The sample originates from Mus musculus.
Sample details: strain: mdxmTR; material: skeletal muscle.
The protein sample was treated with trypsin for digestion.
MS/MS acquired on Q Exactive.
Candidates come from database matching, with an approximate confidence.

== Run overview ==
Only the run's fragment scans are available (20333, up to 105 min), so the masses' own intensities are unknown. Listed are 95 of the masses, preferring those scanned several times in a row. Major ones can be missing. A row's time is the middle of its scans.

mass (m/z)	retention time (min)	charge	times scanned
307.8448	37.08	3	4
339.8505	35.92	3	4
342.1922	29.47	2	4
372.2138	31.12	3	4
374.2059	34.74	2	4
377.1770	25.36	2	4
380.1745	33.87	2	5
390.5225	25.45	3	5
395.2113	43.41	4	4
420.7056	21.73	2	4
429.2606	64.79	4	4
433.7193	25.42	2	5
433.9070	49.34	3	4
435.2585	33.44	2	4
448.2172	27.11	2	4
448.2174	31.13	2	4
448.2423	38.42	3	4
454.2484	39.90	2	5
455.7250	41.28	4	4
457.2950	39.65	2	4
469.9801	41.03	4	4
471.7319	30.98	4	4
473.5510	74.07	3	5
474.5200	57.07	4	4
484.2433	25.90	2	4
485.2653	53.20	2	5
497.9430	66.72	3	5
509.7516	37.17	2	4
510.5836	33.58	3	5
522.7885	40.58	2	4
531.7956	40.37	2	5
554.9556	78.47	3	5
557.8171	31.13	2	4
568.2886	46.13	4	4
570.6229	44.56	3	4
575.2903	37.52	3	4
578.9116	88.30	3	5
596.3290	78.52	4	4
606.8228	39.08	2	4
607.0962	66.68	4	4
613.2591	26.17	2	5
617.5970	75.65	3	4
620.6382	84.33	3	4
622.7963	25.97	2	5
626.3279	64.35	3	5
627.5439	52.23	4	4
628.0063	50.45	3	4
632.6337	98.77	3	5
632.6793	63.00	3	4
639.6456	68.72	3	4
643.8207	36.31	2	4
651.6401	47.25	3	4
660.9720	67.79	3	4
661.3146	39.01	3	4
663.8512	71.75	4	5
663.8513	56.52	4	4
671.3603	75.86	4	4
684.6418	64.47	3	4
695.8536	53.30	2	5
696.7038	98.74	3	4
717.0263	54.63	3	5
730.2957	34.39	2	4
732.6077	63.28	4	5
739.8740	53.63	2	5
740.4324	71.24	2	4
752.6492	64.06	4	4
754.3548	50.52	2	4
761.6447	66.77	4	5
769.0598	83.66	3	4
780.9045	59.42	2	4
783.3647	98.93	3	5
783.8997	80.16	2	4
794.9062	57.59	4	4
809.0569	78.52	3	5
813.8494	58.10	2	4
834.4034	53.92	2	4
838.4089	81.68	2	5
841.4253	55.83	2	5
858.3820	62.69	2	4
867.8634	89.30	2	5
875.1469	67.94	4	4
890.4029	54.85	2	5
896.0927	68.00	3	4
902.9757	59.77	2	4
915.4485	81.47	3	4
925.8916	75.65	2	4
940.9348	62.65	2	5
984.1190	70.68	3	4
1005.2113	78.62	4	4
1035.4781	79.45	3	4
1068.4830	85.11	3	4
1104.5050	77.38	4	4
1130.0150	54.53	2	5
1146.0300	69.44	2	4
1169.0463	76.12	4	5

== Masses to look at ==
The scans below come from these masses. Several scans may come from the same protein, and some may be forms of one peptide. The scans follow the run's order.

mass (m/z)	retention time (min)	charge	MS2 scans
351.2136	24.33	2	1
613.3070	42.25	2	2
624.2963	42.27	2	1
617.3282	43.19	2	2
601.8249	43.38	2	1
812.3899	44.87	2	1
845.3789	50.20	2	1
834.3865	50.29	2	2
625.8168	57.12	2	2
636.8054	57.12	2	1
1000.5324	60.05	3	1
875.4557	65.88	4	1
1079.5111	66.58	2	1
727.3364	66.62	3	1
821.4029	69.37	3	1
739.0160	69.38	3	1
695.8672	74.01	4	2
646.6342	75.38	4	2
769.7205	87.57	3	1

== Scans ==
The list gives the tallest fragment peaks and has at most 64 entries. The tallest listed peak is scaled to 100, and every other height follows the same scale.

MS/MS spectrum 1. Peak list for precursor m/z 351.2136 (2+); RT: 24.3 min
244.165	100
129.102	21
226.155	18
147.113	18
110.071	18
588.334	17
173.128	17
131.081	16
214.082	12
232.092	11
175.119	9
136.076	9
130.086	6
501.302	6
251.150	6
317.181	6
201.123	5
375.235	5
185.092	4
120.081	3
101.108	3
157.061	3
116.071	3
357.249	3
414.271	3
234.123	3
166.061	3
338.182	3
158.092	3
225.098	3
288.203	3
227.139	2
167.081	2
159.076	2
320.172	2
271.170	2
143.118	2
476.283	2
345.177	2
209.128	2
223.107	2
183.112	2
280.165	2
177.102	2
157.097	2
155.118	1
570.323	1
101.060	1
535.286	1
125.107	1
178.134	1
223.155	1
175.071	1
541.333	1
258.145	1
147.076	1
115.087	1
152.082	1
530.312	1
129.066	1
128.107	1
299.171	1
Fragment matches: y1 147.113; y2 244.165; y3 357.249; y4 414.271; y5 501.302; y6 588.334; b2 201.123; b4 345.177; y1-18 129.102; y1-17 130.086; y2-18 226.155; y2-17 227.139; y6-18 570.323; b2-18 183.112; a2 173.128; a4 317.181; int. SS-28 147.076; int. SS-18 157.061; int. SS 175.071; int. SSG-18 214.082; int. SSG 232.092; int. SGL 258.145; immonium K 101.108
Proposed peptide: ISSGLPK
Probability: 0.99

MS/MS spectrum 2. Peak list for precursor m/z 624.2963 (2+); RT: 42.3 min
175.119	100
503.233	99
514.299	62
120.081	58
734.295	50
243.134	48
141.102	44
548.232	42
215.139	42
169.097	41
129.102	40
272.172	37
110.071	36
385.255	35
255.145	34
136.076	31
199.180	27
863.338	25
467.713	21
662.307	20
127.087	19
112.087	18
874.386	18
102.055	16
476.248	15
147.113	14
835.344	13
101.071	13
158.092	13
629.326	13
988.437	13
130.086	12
Fragment matches: y1 175.119; y2 272.172; y3 385.255; y4 514.299; y5 629.326; y8^2+ 467.713; y9^2+ 503.233; b2 243.134; b5 548.232; b7 734.295; b8 863.338; y1-17 158.092; y2-17 255.145; y9-17 988.437; a2 215.139; a8 835.344; int. AP-28 141.102; int. AP 169.097; immonium E 102.055; immonium R-17 112.087
Proposed peptide: LEAPDADELPR, carrying a sodium ion in place of a proton (+21.982 Da) at an undetermined site
Probability: 0.90

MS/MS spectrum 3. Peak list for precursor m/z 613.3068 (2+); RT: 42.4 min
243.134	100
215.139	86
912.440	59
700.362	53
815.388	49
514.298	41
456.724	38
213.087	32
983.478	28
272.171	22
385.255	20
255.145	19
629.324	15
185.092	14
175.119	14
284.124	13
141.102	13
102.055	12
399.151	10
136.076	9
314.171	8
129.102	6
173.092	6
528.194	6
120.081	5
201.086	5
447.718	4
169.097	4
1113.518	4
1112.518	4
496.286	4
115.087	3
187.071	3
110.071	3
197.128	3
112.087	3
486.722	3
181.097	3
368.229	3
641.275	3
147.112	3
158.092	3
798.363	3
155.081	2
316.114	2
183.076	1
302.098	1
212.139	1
Against scan 2, the neutral mass is about 21.98 Da lighter. Recurring here: scan 2's b2, y1, y2, y3, y4 and y5. Shifted by that mass, divided by the ion's charge: that scan's y8^2+ to 456.724.
Fragment matches: y1 175.119; y2 272.171; y3 385.255; y4 514.298; y5 629.324; y6 700.362; y7 815.388; y8 912.440; y8^2+ 456.724; y9 983.478; y10 1112.518; b2 243.134; b3 314.171; y1-17 158.092; y2-17 255.145; y3-17 368.229; y4-18 496.286; y7-17 798.363; y8-18^2+ 447.718; a2 215.139; int. AP-28 141.102; int. AP 169.097; int. EA-28 173.092; int. EA-18 183.076; int. PD-28 185.092; int. DA 187.071; int. EA 201.086; int. PD 213.087; int. APD 284.124; int. DAD 302.098; int. ADE 316.114; int. PDAD 399.151; int. PDADE 528.194; int. PDADEL 641.275; immonium E 102.055; immonium R-17 112.087; y10 13C 1113.518
Proposed peptide: LEAPDADELPR
Probability: 0.99

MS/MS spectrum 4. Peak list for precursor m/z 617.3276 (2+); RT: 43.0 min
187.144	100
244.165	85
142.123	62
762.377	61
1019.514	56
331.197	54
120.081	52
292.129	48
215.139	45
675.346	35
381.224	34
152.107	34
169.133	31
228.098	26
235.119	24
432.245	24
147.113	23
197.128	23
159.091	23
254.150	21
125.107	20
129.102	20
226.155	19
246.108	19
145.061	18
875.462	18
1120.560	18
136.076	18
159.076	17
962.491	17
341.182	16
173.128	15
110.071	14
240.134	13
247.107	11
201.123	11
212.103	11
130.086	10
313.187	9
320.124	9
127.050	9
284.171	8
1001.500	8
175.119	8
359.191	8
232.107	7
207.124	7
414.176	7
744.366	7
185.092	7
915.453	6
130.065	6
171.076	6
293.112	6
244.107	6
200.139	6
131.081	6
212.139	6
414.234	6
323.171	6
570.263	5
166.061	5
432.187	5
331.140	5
Fragment matches: y1 147.113; y2 244.165; y3 331.197; y4 432.245; y6 675.346; y7 762.377; y8 875.462; y9 962.491; y10 1019.514; y11 1120.560; b2 215.139; b4 359.191; y1-18 129.102; y1-17 130.086; y2-18 226.155; y3-18 313.187; y4-18 414.234; y7-18 744.366; y10-18 1001.500; b2-18 197.128; b3-18 254.150; b4-18 341.182; a2 187.144; int. GS-18 127.050; int. TG-28 131.081; int. GS 145.061; int. TG 159.076; int. SL-28 173.128; int. SP 185.092; int. SL 201.123; int. TGS-18 228.098; int. GW 244.107; int. TGS 246.108; int. SGW 331.140; int. SGWT 432.187; immonium W 159.091
Proposed peptide: LTGSLSGWTSPK
Probability: 0.99

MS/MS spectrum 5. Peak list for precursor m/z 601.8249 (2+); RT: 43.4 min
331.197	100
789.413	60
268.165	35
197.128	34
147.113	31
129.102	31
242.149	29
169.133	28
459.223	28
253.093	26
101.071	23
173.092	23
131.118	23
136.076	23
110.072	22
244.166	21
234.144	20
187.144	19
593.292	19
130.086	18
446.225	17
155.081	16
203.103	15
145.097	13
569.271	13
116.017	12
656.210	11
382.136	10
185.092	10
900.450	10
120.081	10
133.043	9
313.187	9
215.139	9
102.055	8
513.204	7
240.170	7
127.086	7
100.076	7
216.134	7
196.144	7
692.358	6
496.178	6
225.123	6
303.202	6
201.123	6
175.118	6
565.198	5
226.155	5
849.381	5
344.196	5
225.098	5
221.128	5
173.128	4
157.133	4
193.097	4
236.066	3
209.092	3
Fragment matches: y1 147.113; y2 234.144; y3 331.197; y4 446.225; y5 593.292; y6 692.358; y7 789.413; b2 173.092; y1-18 129.102; y1-17 130.086; y2-18 216.134; y3-18 313.187; y8-17 900.450; b2-18 155.081; b3-18 268.165; a2 145.097; int. PV-28 169.133; int. PS 185.092; int. TI-28 187.144; int. PV 197.128; int. TI 215.139; int. IQ 242.149; int. PVF 344.196; int. PVFD 459.223; immonium Q 101.071; immonium F 120.081
Proposed peptide: ATIQPVFDPSK
Probability: 0.99

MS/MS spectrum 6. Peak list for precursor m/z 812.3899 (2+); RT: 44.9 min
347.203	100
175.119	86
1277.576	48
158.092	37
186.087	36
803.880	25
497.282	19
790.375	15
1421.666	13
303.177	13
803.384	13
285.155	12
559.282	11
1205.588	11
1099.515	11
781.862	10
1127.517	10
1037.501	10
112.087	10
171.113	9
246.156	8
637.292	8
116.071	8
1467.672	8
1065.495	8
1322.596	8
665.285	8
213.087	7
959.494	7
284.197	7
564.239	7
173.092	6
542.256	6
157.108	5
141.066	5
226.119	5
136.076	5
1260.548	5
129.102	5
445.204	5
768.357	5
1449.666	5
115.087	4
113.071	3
Fragment matches: y1 175.119; y2 246.156; y3 347.203; y5 559.282; y9 959.494; b2 186.087; b3 285.155; b6 665.285; b10 1065.495; b12 1277.576; b14 1449.666; y1-18 157.108; y4-17 445.204; y5-17 542.256; y12-17 1322.596; y13-17 1421.666; b12-17 1260.548; a2 158.092; a6 637.292; a10 1037.501; prec-18^2+ 803.384; prec-17^2+ 803.880; int. AV 171.113; int. TA 173.092; int. PD 213.087; immonium R-17 112.087
Proposed peptide: NAVTQEFGPVPDTAR and a sodium ion in place of a proton (+21.982 Da), position not fixed by the fragments
Probability: 0.90

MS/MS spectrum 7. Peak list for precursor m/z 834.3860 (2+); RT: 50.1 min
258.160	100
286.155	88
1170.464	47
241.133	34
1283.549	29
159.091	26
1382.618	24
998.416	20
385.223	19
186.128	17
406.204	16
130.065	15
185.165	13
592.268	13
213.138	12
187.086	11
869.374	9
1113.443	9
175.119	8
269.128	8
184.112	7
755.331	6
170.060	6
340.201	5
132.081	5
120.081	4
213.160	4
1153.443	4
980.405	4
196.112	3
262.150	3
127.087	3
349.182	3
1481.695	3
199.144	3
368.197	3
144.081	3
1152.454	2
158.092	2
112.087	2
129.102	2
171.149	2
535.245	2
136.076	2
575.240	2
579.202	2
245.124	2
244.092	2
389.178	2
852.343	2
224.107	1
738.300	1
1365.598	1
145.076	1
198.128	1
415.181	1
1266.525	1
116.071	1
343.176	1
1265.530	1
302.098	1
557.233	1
Fragment matches: y1 175.119; y2 262.150; y3 349.182; y4 406.204; y5 535.245; y6 592.268; y7 755.331; y8 869.374; y9 998.416; y10 1113.443; y11 1170.464; y12 1283.549; y13 1382.618; y14 1481.695; b2 286.155; b3 385.223; y1-17 158.092; y2-17 245.124; y4-17 389.178; y6-17 575.240; y7-17 738.300; y8-17 852.343; y9-18 980.405; y11-18 1152.454; y11-17 1153.443; y12-18 1265.530; y12-17 1266.525; y13-17 1365.598; a2 258.160; int. VV-28 171.149; int. VI-28 185.165; int. VV 199.144; int. VI 213.160; int. EN 244.092; int. GDE 302.098; int. IGDE 415.181; immonium R-17 112.087; immonium Y 136.076; immonium W 159.091
Proposed peptide: WVVIGDENYGEGSSR
Probability: 0.99

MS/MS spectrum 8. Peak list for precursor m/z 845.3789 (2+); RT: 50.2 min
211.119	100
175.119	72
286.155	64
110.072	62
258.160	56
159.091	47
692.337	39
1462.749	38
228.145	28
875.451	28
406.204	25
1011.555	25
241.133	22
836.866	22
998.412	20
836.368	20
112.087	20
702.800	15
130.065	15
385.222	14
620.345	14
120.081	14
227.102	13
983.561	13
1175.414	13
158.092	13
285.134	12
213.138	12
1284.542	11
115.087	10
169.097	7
Fragment matches: y1 175.119; y4 406.204; y9 998.412; y13^2+ 702.800; b2 286.155; b3 385.222; b6 692.337; b11 1284.542; y1-17 158.092; y11-17 1175.414; a2 258.160; prec-18^2+ 836.368; prec-17^2+ 836.866; immonium R-17 112.087; immonium W 159.091
Proposed peptide: WVVIGDENYGEGSSR + a sodium ion in place of a proton (+21.982 Da) (site open)
Probability: 0.40

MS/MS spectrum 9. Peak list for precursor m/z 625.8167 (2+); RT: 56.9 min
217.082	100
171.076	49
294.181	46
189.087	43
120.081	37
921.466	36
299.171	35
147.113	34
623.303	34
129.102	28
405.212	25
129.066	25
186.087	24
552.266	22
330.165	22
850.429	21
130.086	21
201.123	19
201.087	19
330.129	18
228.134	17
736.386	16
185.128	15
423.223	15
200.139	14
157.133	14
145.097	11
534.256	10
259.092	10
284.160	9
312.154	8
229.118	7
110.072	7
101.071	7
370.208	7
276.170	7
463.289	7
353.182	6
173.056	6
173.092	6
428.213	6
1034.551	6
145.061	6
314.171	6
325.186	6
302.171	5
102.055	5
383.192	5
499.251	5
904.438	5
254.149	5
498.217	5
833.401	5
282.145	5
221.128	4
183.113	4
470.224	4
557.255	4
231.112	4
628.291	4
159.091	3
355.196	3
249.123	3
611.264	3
Fragment matches: y1 147.113; y2 294.181; y3 423.223; y4 552.266; y5 623.303; y5^2+ 312.154; y6 736.386; y7 850.429; y8 921.466; y9 1034.551; b2 217.082; b3 330.165; y1-18 129.102; y1-17 130.086; y2-18 276.170; y3-18 405.212; y4-18 534.256; y7-17 833.401; y8-17 904.438; b4-18 383.192; b5-17 498.217; a2 189.087; a3 302.171; int. IA-28 157.133; int. AE-28 173.092; int. IA 185.128; int. AN 186.087; int. NL-28 200.139; int. AE 201.087; int. DI-28 201.123; int. NL 228.134; int. DI 229.118; int. EE 259.092; int. IAN 299.171; int. LAE 314.171; int. AEE 330.129; int. ANLA 370.208; int. NLAE 428.213; immonium E 102.055; immonium F 120.081
Proposed peptide: TDIANLAEEFK
Probability: 0.99

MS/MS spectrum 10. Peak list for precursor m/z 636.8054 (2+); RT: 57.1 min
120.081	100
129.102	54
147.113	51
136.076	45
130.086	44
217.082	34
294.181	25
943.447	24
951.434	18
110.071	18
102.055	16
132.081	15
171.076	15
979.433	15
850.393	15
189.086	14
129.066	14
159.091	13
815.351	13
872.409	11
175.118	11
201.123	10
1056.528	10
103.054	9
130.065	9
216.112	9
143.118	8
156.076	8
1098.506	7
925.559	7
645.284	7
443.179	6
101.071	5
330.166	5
Against scan 9, this peptide measures about 21.98 Da heavier. Shared peaks include scan 9's b2, b3, y1 and y2. Moved by the same mass: that scan's y5 to 645.284, y7 to 872.409, y8 to 943.447, y9 to 1056.528.
Fragment matches: y1 147.113; y2 294.181; y5 645.284; y7 872.409; y8 943.447; y9 1056.528; b2 217.082; b3 330.166; b8 850.393; b9 979.433; y1-18 129.102; y1-17 130.086; a2 189.086; a9 951.434; immonium E 102.055; immonium F 120.081
Proposed peptide: TDIANLAEEFK with a sodium ion in place of a proton (+21.982 Da); the site is not settled
Probability: 0.90

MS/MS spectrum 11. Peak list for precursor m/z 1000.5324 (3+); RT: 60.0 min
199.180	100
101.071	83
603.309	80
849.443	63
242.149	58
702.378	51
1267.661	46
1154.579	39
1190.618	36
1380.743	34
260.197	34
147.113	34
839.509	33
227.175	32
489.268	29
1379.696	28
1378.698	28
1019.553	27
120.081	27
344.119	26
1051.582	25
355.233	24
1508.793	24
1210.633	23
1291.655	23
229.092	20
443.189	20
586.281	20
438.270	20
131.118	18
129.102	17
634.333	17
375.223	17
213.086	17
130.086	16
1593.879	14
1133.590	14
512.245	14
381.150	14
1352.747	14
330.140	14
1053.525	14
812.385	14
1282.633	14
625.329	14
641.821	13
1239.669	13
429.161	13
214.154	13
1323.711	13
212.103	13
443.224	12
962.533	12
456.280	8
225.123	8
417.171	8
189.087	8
Fragment matches: y1 147.113; y2 260.197; y3 375.223; y4 489.268; y5 603.309; y6 702.378; y7 849.443; y8 962.533; y9 1019.553; y10 1133.590; y11 1190.618; y12 1291.655; y13 1378.698; b2 227.175; b3 355.233; b4 456.280; b7 839.509; b9 1051.582; b11 1267.661; b11^2+ 634.333; b12 1380.743; b13 1508.793; y1-18 129.102; y1-17 130.086; y5-17 586.281; b4-18 438.270; b11-18^2+ 625.329; a2 199.180; a11 1239.669; a12 1352.747; int. ST 189.087; int. PD 213.086; int. LQ-28 214.154; int. NN 229.092; int. LQ 242.149; int. TGNG 330.140; int. NND 344.119; int. PDSE 429.161; int. VNND 443.189; immonium Q 101.071; immonium F 120.081; y13 13C 1379.696
Proposed peptide: LLQTLNRPDSELQLSTGNGLFVNNDLK
Probability: 0.99

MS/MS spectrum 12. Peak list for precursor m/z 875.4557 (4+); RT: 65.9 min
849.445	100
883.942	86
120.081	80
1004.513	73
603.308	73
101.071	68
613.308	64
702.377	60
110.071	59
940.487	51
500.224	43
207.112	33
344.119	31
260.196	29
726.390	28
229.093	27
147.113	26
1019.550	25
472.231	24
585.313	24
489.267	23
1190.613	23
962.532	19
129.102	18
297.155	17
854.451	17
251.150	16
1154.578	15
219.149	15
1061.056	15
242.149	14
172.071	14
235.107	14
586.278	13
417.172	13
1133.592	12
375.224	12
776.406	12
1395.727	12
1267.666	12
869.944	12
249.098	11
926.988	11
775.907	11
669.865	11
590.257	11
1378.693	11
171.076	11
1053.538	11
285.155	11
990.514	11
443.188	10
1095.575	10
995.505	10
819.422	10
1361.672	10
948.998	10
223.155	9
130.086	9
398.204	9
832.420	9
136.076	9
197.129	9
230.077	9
Relative to scan 11, this peptide measures about 499.22 Da heavier. Shared peaks include scan 11's y5, y6, y7, y8, y9, y10, y11 and y13. Moved by the same mass, divided by the ion's charge: scan 11's b2 to 726.390 (b6 here), b3 to 854.451 (b7 here), b11^2+ to 883.942 (b15^2+ here).
Fragment matches: y1 147.113; y2 260.196; y3 375.224; y4 489.267; y5 603.308; y6 702.377; y7 849.445; y8 962.532; y9 1019.550; y10 1133.592; y11 1190.613; y13 1378.693; b2 235.107; b4 500.224; b5 613.308; b6 726.390; b7 854.451; b11^2+ 669.865; b13^2+ 775.907; b14^2+ 819.422; b15^2+ 883.942; b16^2+ 940.487; b17^2+ 1004.513; b18^2+ 1061.056; y1-18 129.102; y1-17 130.086; y5-17 586.278; y7-17 832.420; y13-17 1361.672; b17-18^2+ 995.505; b19-18^2+ 1095.575; a2 207.112; a4 472.231; a5 585.313; int. GN 172.071; int. HL-28 223.155; int. NN 229.093; int. ND 230.077; int. LQ 242.149; int. HL 251.150; int. NGL 285.155; int. NND 344.119; int. VNND 443.188; immonium Q 101.071; immonium H 110.071; immonium F 120.081; b13^2+ 13C 776.406
Proposed peptide: SFQHLLQTLNRPDSELQLSTGNGLFVNNDLK
Probability: 0.99

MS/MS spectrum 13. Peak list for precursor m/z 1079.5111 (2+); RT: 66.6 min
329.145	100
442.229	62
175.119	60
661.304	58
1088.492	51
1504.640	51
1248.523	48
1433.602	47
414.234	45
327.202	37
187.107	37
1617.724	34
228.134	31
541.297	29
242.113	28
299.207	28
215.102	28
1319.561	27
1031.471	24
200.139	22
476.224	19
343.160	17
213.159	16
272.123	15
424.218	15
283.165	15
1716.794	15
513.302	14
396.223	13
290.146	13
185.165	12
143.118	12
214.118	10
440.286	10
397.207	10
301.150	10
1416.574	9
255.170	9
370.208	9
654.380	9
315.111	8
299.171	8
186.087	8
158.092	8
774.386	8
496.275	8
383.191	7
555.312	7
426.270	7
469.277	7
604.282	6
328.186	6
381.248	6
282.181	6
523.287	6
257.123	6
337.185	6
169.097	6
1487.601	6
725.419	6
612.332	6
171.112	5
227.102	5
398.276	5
Fragment matches: y1 175.119; y2 290.146; y3 476.224; y4 604.282; y5 661.304; y6 774.386; y8 1031.471; y9 1088.492; y10 1248.523; y11 1319.561; y12 1433.602; y13 1504.640; y14 1617.724; y15 1716.794; b2 215.102; b3 272.123; b4 329.145; b5 442.229; b6 541.297; b7 654.380; b8 725.419; y1-17 158.092; y12-17 1416.574; y13-17 1487.601; b5-18 424.218; b6-18 523.287; a2 187.107; a4 301.150; a5 414.234; a6 513.302; int. GI-28 143.118; int. GI 171.112; int. IV-28 185.165; int. AN 186.087; int. IV 213.159; int. VGG 214.118; int. GGI 228.134; int. ANA 257.123; int. LAN 299.171; int. C[Carbamidomethyl]GP 315.111; int. VGGI 327.202; int. LANA 370.208
Proposed peptide: DVGGIVLANAC[Carbamidomethyl]GPC[Carbamidomethyl]IGQWDR
Probability: 0.99

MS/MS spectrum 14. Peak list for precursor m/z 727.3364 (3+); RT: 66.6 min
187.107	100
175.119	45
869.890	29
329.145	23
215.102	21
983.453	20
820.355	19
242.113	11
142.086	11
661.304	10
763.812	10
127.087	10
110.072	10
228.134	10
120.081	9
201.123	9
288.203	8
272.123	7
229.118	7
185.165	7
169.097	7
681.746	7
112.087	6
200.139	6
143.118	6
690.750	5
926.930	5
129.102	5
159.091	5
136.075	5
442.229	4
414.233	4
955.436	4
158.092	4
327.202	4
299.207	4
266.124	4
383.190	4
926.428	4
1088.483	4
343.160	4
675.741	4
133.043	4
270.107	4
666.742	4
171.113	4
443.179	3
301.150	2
Fragment matches: no ion series assigned
Proposed peptide: none found

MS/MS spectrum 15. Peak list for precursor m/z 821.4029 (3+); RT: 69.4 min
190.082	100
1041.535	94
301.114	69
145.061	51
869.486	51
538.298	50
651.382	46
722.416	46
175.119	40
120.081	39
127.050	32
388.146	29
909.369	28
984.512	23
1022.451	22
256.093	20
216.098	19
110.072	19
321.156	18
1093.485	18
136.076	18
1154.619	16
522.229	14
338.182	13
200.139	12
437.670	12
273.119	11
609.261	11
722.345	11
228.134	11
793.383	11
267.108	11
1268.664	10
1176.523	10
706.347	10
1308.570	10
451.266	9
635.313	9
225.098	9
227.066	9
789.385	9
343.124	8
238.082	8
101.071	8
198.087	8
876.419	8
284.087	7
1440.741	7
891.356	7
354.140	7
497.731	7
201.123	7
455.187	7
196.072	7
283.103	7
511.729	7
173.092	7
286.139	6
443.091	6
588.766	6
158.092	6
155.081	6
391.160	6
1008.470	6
Fragment matches: y1 175.119; y2 338.182; y3 451.266; y4 538.298; y5 651.382; y6 722.416; y7 869.486; y8 984.512; y9 1041.535; y10 1154.619; y11 1268.664; y13 1440.741; b2 301.114; b3 388.146; b8 909.369; b8^2+ 455.187; b9 1022.451; b9^2+ 511.729; b10 1093.485; b12 1308.570; y1-17 158.092; y2-17 321.156; b2-18 283.103; b2-17 284.087; b8-18 891.356; b11-18 1176.523; b11-18^2+ 588.766; a1 145.061; a2 273.119; int. AT-18 155.081; int. AT 173.092; int. QS-18 198.087; int. NL-28 200.139; int. IS 201.123; int. QS 216.098; int. SH 225.098; int. NL 228.134; int. HE 267.108; int. LGD 286.139; int. SHE 354.140; int. GDFA 391.160; int. PASHE 522.229; int. PASHEI 635.313; immonium Q 101.071; immonium H 110.072; immonium F 120.081; immonium Y 136.076
Proposed peptide: [Carbamidomethyl]-DQSPASHEIATNLGDFAISLYR
Probability: 0.65

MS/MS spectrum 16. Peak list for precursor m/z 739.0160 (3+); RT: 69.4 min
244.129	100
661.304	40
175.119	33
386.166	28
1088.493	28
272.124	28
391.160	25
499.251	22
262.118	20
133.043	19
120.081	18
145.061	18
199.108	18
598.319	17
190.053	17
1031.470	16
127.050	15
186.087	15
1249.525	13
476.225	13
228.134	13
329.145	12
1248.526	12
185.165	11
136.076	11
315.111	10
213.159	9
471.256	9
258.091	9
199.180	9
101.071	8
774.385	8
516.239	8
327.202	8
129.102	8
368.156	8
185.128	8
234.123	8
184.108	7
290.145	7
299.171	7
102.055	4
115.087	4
Against scan 13, this peptide measures about 57.02 Da heavier. Recurring here: that scan's y1, y2, y3, y5, y6, y8, y9 and y10. Shifted by that mass: that scan's b2 to 272.124, b3 to 329.145, b4 to 386.166, b5 to 499.251, b6 to 598.319.
Fragment matches: y1 175.119; y2 290.145; y3 476.225; y5 661.304; y6 774.385; y8 1031.470; y8^2+ 516.239; y9 1088.493; y10 1248.526; b2 272.124; b3 329.145; b4 386.166; b5 499.251; b6 598.319; b4-18 368.156; a1 145.061; a2 244.129; a5 471.256; int. LA 185.128; int. IV-28 185.165; int. AN 186.087; int. IV 213.159; int. GGI 228.134; int. PC[Carbamidomethyl] 258.091; int. LAN 299.171; int. C[Carbamidomethyl]GP 315.111; int. VGGI 327.202; immonium Q 101.071; immonium C(cam) 133.043; y10 13C 1249.525
Proposed peptide: [Carbamidomethyl]-DVGGIVLANAC[Carbamidomethyl]GPC[Carbamidomethyl]IGQWDR
Probability: 0.70

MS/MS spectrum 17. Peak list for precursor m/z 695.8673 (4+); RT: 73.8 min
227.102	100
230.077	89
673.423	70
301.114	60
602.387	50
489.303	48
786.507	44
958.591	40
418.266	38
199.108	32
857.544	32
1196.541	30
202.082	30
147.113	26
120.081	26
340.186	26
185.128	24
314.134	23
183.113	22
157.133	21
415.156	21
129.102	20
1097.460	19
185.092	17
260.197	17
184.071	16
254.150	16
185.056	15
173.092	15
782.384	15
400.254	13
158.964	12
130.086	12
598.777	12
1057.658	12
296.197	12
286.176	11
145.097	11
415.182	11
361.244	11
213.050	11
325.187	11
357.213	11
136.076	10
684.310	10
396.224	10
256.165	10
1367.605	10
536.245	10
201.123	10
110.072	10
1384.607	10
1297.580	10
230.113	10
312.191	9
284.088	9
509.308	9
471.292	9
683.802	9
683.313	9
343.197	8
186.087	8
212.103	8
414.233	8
Fragment matches: y1 147.113; y2 260.197; y3 361.244; y4 418.266; y5 489.303; y6 602.387; y7 673.423; y8 786.507; y9 857.544; y10 958.591; y11 1057.658; b2 230.077; b3 301.114; b4 415.156; b10 1097.460; b11 1196.541; b12 1297.580; b13 1384.607; y1-18 129.102; y1-17 130.086; y4-18 400.254; y4-17^2+ 201.123; y5-18 471.292; b2-17 213.050; b3-17 284.088; b13-18^2+ 683.802; a2 202.082; int. TA-28 145.097; int. AL-28 157.133; int. TA 173.092; int. SP 185.092; int. AL 185.128; int. AN 186.087; int. PE-28 199.108; int. NP 212.103; int. PE 227.102; int. AGT 230.113; int. ALA 256.165; int. TAL 286.176; int. SPE 314.134; int. PEI 340.186; int. IAGT 343.197; int. TALA 357.213; int. TSPE 415.182; int. PETHA 536.245; int. PETHAF 683.313; immonium H 110.072; immonium F 120.081
Proposed peptide: NDANPETHAFVTSPEIVTALAIAGTLK
Probability: 0.99

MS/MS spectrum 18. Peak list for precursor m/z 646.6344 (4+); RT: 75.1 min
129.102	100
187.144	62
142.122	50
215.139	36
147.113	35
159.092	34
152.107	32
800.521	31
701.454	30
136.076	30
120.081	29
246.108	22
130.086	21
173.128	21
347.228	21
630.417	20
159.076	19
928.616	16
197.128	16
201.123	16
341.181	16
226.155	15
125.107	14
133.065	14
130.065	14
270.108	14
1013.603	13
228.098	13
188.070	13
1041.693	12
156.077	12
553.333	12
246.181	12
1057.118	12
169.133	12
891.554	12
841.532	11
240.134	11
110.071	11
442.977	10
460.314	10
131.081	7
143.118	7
Fragment matches: y1 147.113; y2 246.181; y3 347.228; y4 460.314; y6 630.417; y7 701.454; y8 800.521; y9 928.616; y10 1041.693; y17^2+ 891.554; b2 215.139; y1-18 129.102; y1-17 130.086; b2-18 197.128; b4-18 341.181; a2 187.144; int. TG-28 131.081; int. TG 159.076; int. SL-28 173.128; int. SL 201.123; int. PK 226.155; int. TGS-18 228.098; int. TGS 246.108; int. PKDVI 553.333; immonium W 159.092
Proposed peptide: LTGSLSGWTSPKDVILKVAGILTVK
Probability: 0.90

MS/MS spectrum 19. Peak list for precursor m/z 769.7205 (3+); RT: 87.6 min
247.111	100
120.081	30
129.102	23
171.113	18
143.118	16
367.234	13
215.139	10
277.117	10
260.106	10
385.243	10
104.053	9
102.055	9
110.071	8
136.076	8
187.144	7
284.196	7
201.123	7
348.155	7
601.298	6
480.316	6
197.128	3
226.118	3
Fragment matches: y2 247.111; b2 171.113; b3 284.196; b4 385.243; b4-18 367.234; b5-18 480.316; a2 143.118; int. LT-28 187.144; int. VP 197.128; int. TV 201.123; int. LT 215.139; int. FE 277.117; int. FEA 348.155; immonium E 102.055; immonium M 104.053; immonium F 120.081
Proposed peptide: AVLTIDETGTEAAAATVFEAVPM
Probability: 0.60

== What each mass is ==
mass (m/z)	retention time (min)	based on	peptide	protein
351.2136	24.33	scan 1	ISSGLPK	Aco2
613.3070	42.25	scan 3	LEAPDADELPR	Aco2
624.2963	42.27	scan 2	LEAPDADELPR with a sodium ion in place of a proton (+21.982 Da); the site is not settled	Aco2
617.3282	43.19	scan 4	LTGSLSGWTSPK	Aco2
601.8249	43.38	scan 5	ATIQPVFDPSK	Flnc
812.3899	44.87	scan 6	NAVTQEFGPVPDTAR, carrying a sodium ion in place of a proton (+21.982 Da) at an undetermined site	Aco2
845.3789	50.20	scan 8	WVVIGDENYGEGSSR and a sodium ion in place of a proton (+21.982 Da), position not fixed by the fragments (only a guess)	Aco2, if the peptide is right
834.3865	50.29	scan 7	WVVIGDENYGEGSSR	Aco2
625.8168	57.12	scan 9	TDIANLAEEFK	Aco2
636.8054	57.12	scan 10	TDIANLAEEFK, carrying a sodium ion in place of a proton (+21.982 Da) at an undetermined site	Aco2
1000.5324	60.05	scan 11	LLQTLNRPDSELQLSTGNGLFVNNDLK	Serpina1b (or a close relative)
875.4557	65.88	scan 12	SFQHLLQTLNRPDSELQLSTGNGLFVNNDLK	Serpina1b (or a close relative)
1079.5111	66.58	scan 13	DVGGIVLANAC[Carbamidomethyl]GPC[Carbamidomethyl]IGQWDR	Aco2
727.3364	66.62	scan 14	not assigned	-
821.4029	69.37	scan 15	[Carbamidomethyl]-DQSPASHEIATNLGDFAISLYR (uncertain)	Serpina1b (or a close relative), if the peptide is right
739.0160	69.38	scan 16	[Carbamidomethyl]-DVGGIVLANAC[Carbamidomethyl]GPC[Carbamidomethyl]IGQWDR (uncertain)	Aco2, if the peptide is right
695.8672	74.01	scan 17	NDANPETHAFVTSPEIVTALAIAGTLK	Aco2
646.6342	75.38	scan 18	LTGSLSGWTSPKDVILKVAGILTVK	Aco2
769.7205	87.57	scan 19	AVLTIDETGTEAAAATVFEAVPM (uncertain)	Serpina1b, if the peptide is right

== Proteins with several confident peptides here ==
- Scans 1, 2, 3, 4, 6, 7, 9, 10, 13, 17 and 18: 9 peptides of Aconitate hydratase, mitochondrial (Aco2, Q99KI0). These scans cover residues 111-117, 234-258, 313-323, 438-457, 480-506, 524-534, 634-648 and 657-671 of its 780 residues. Scans 8 and 16 may belong here too.
- Scans 11 and 12: 2 peptides of Alpha-1-antitrypsin 1-2 (Serpina1b, P22599). These scans cover residues 113-143 of its 413 residues. Each could also come from a close relative. Scans 15 and 19 may belong here too.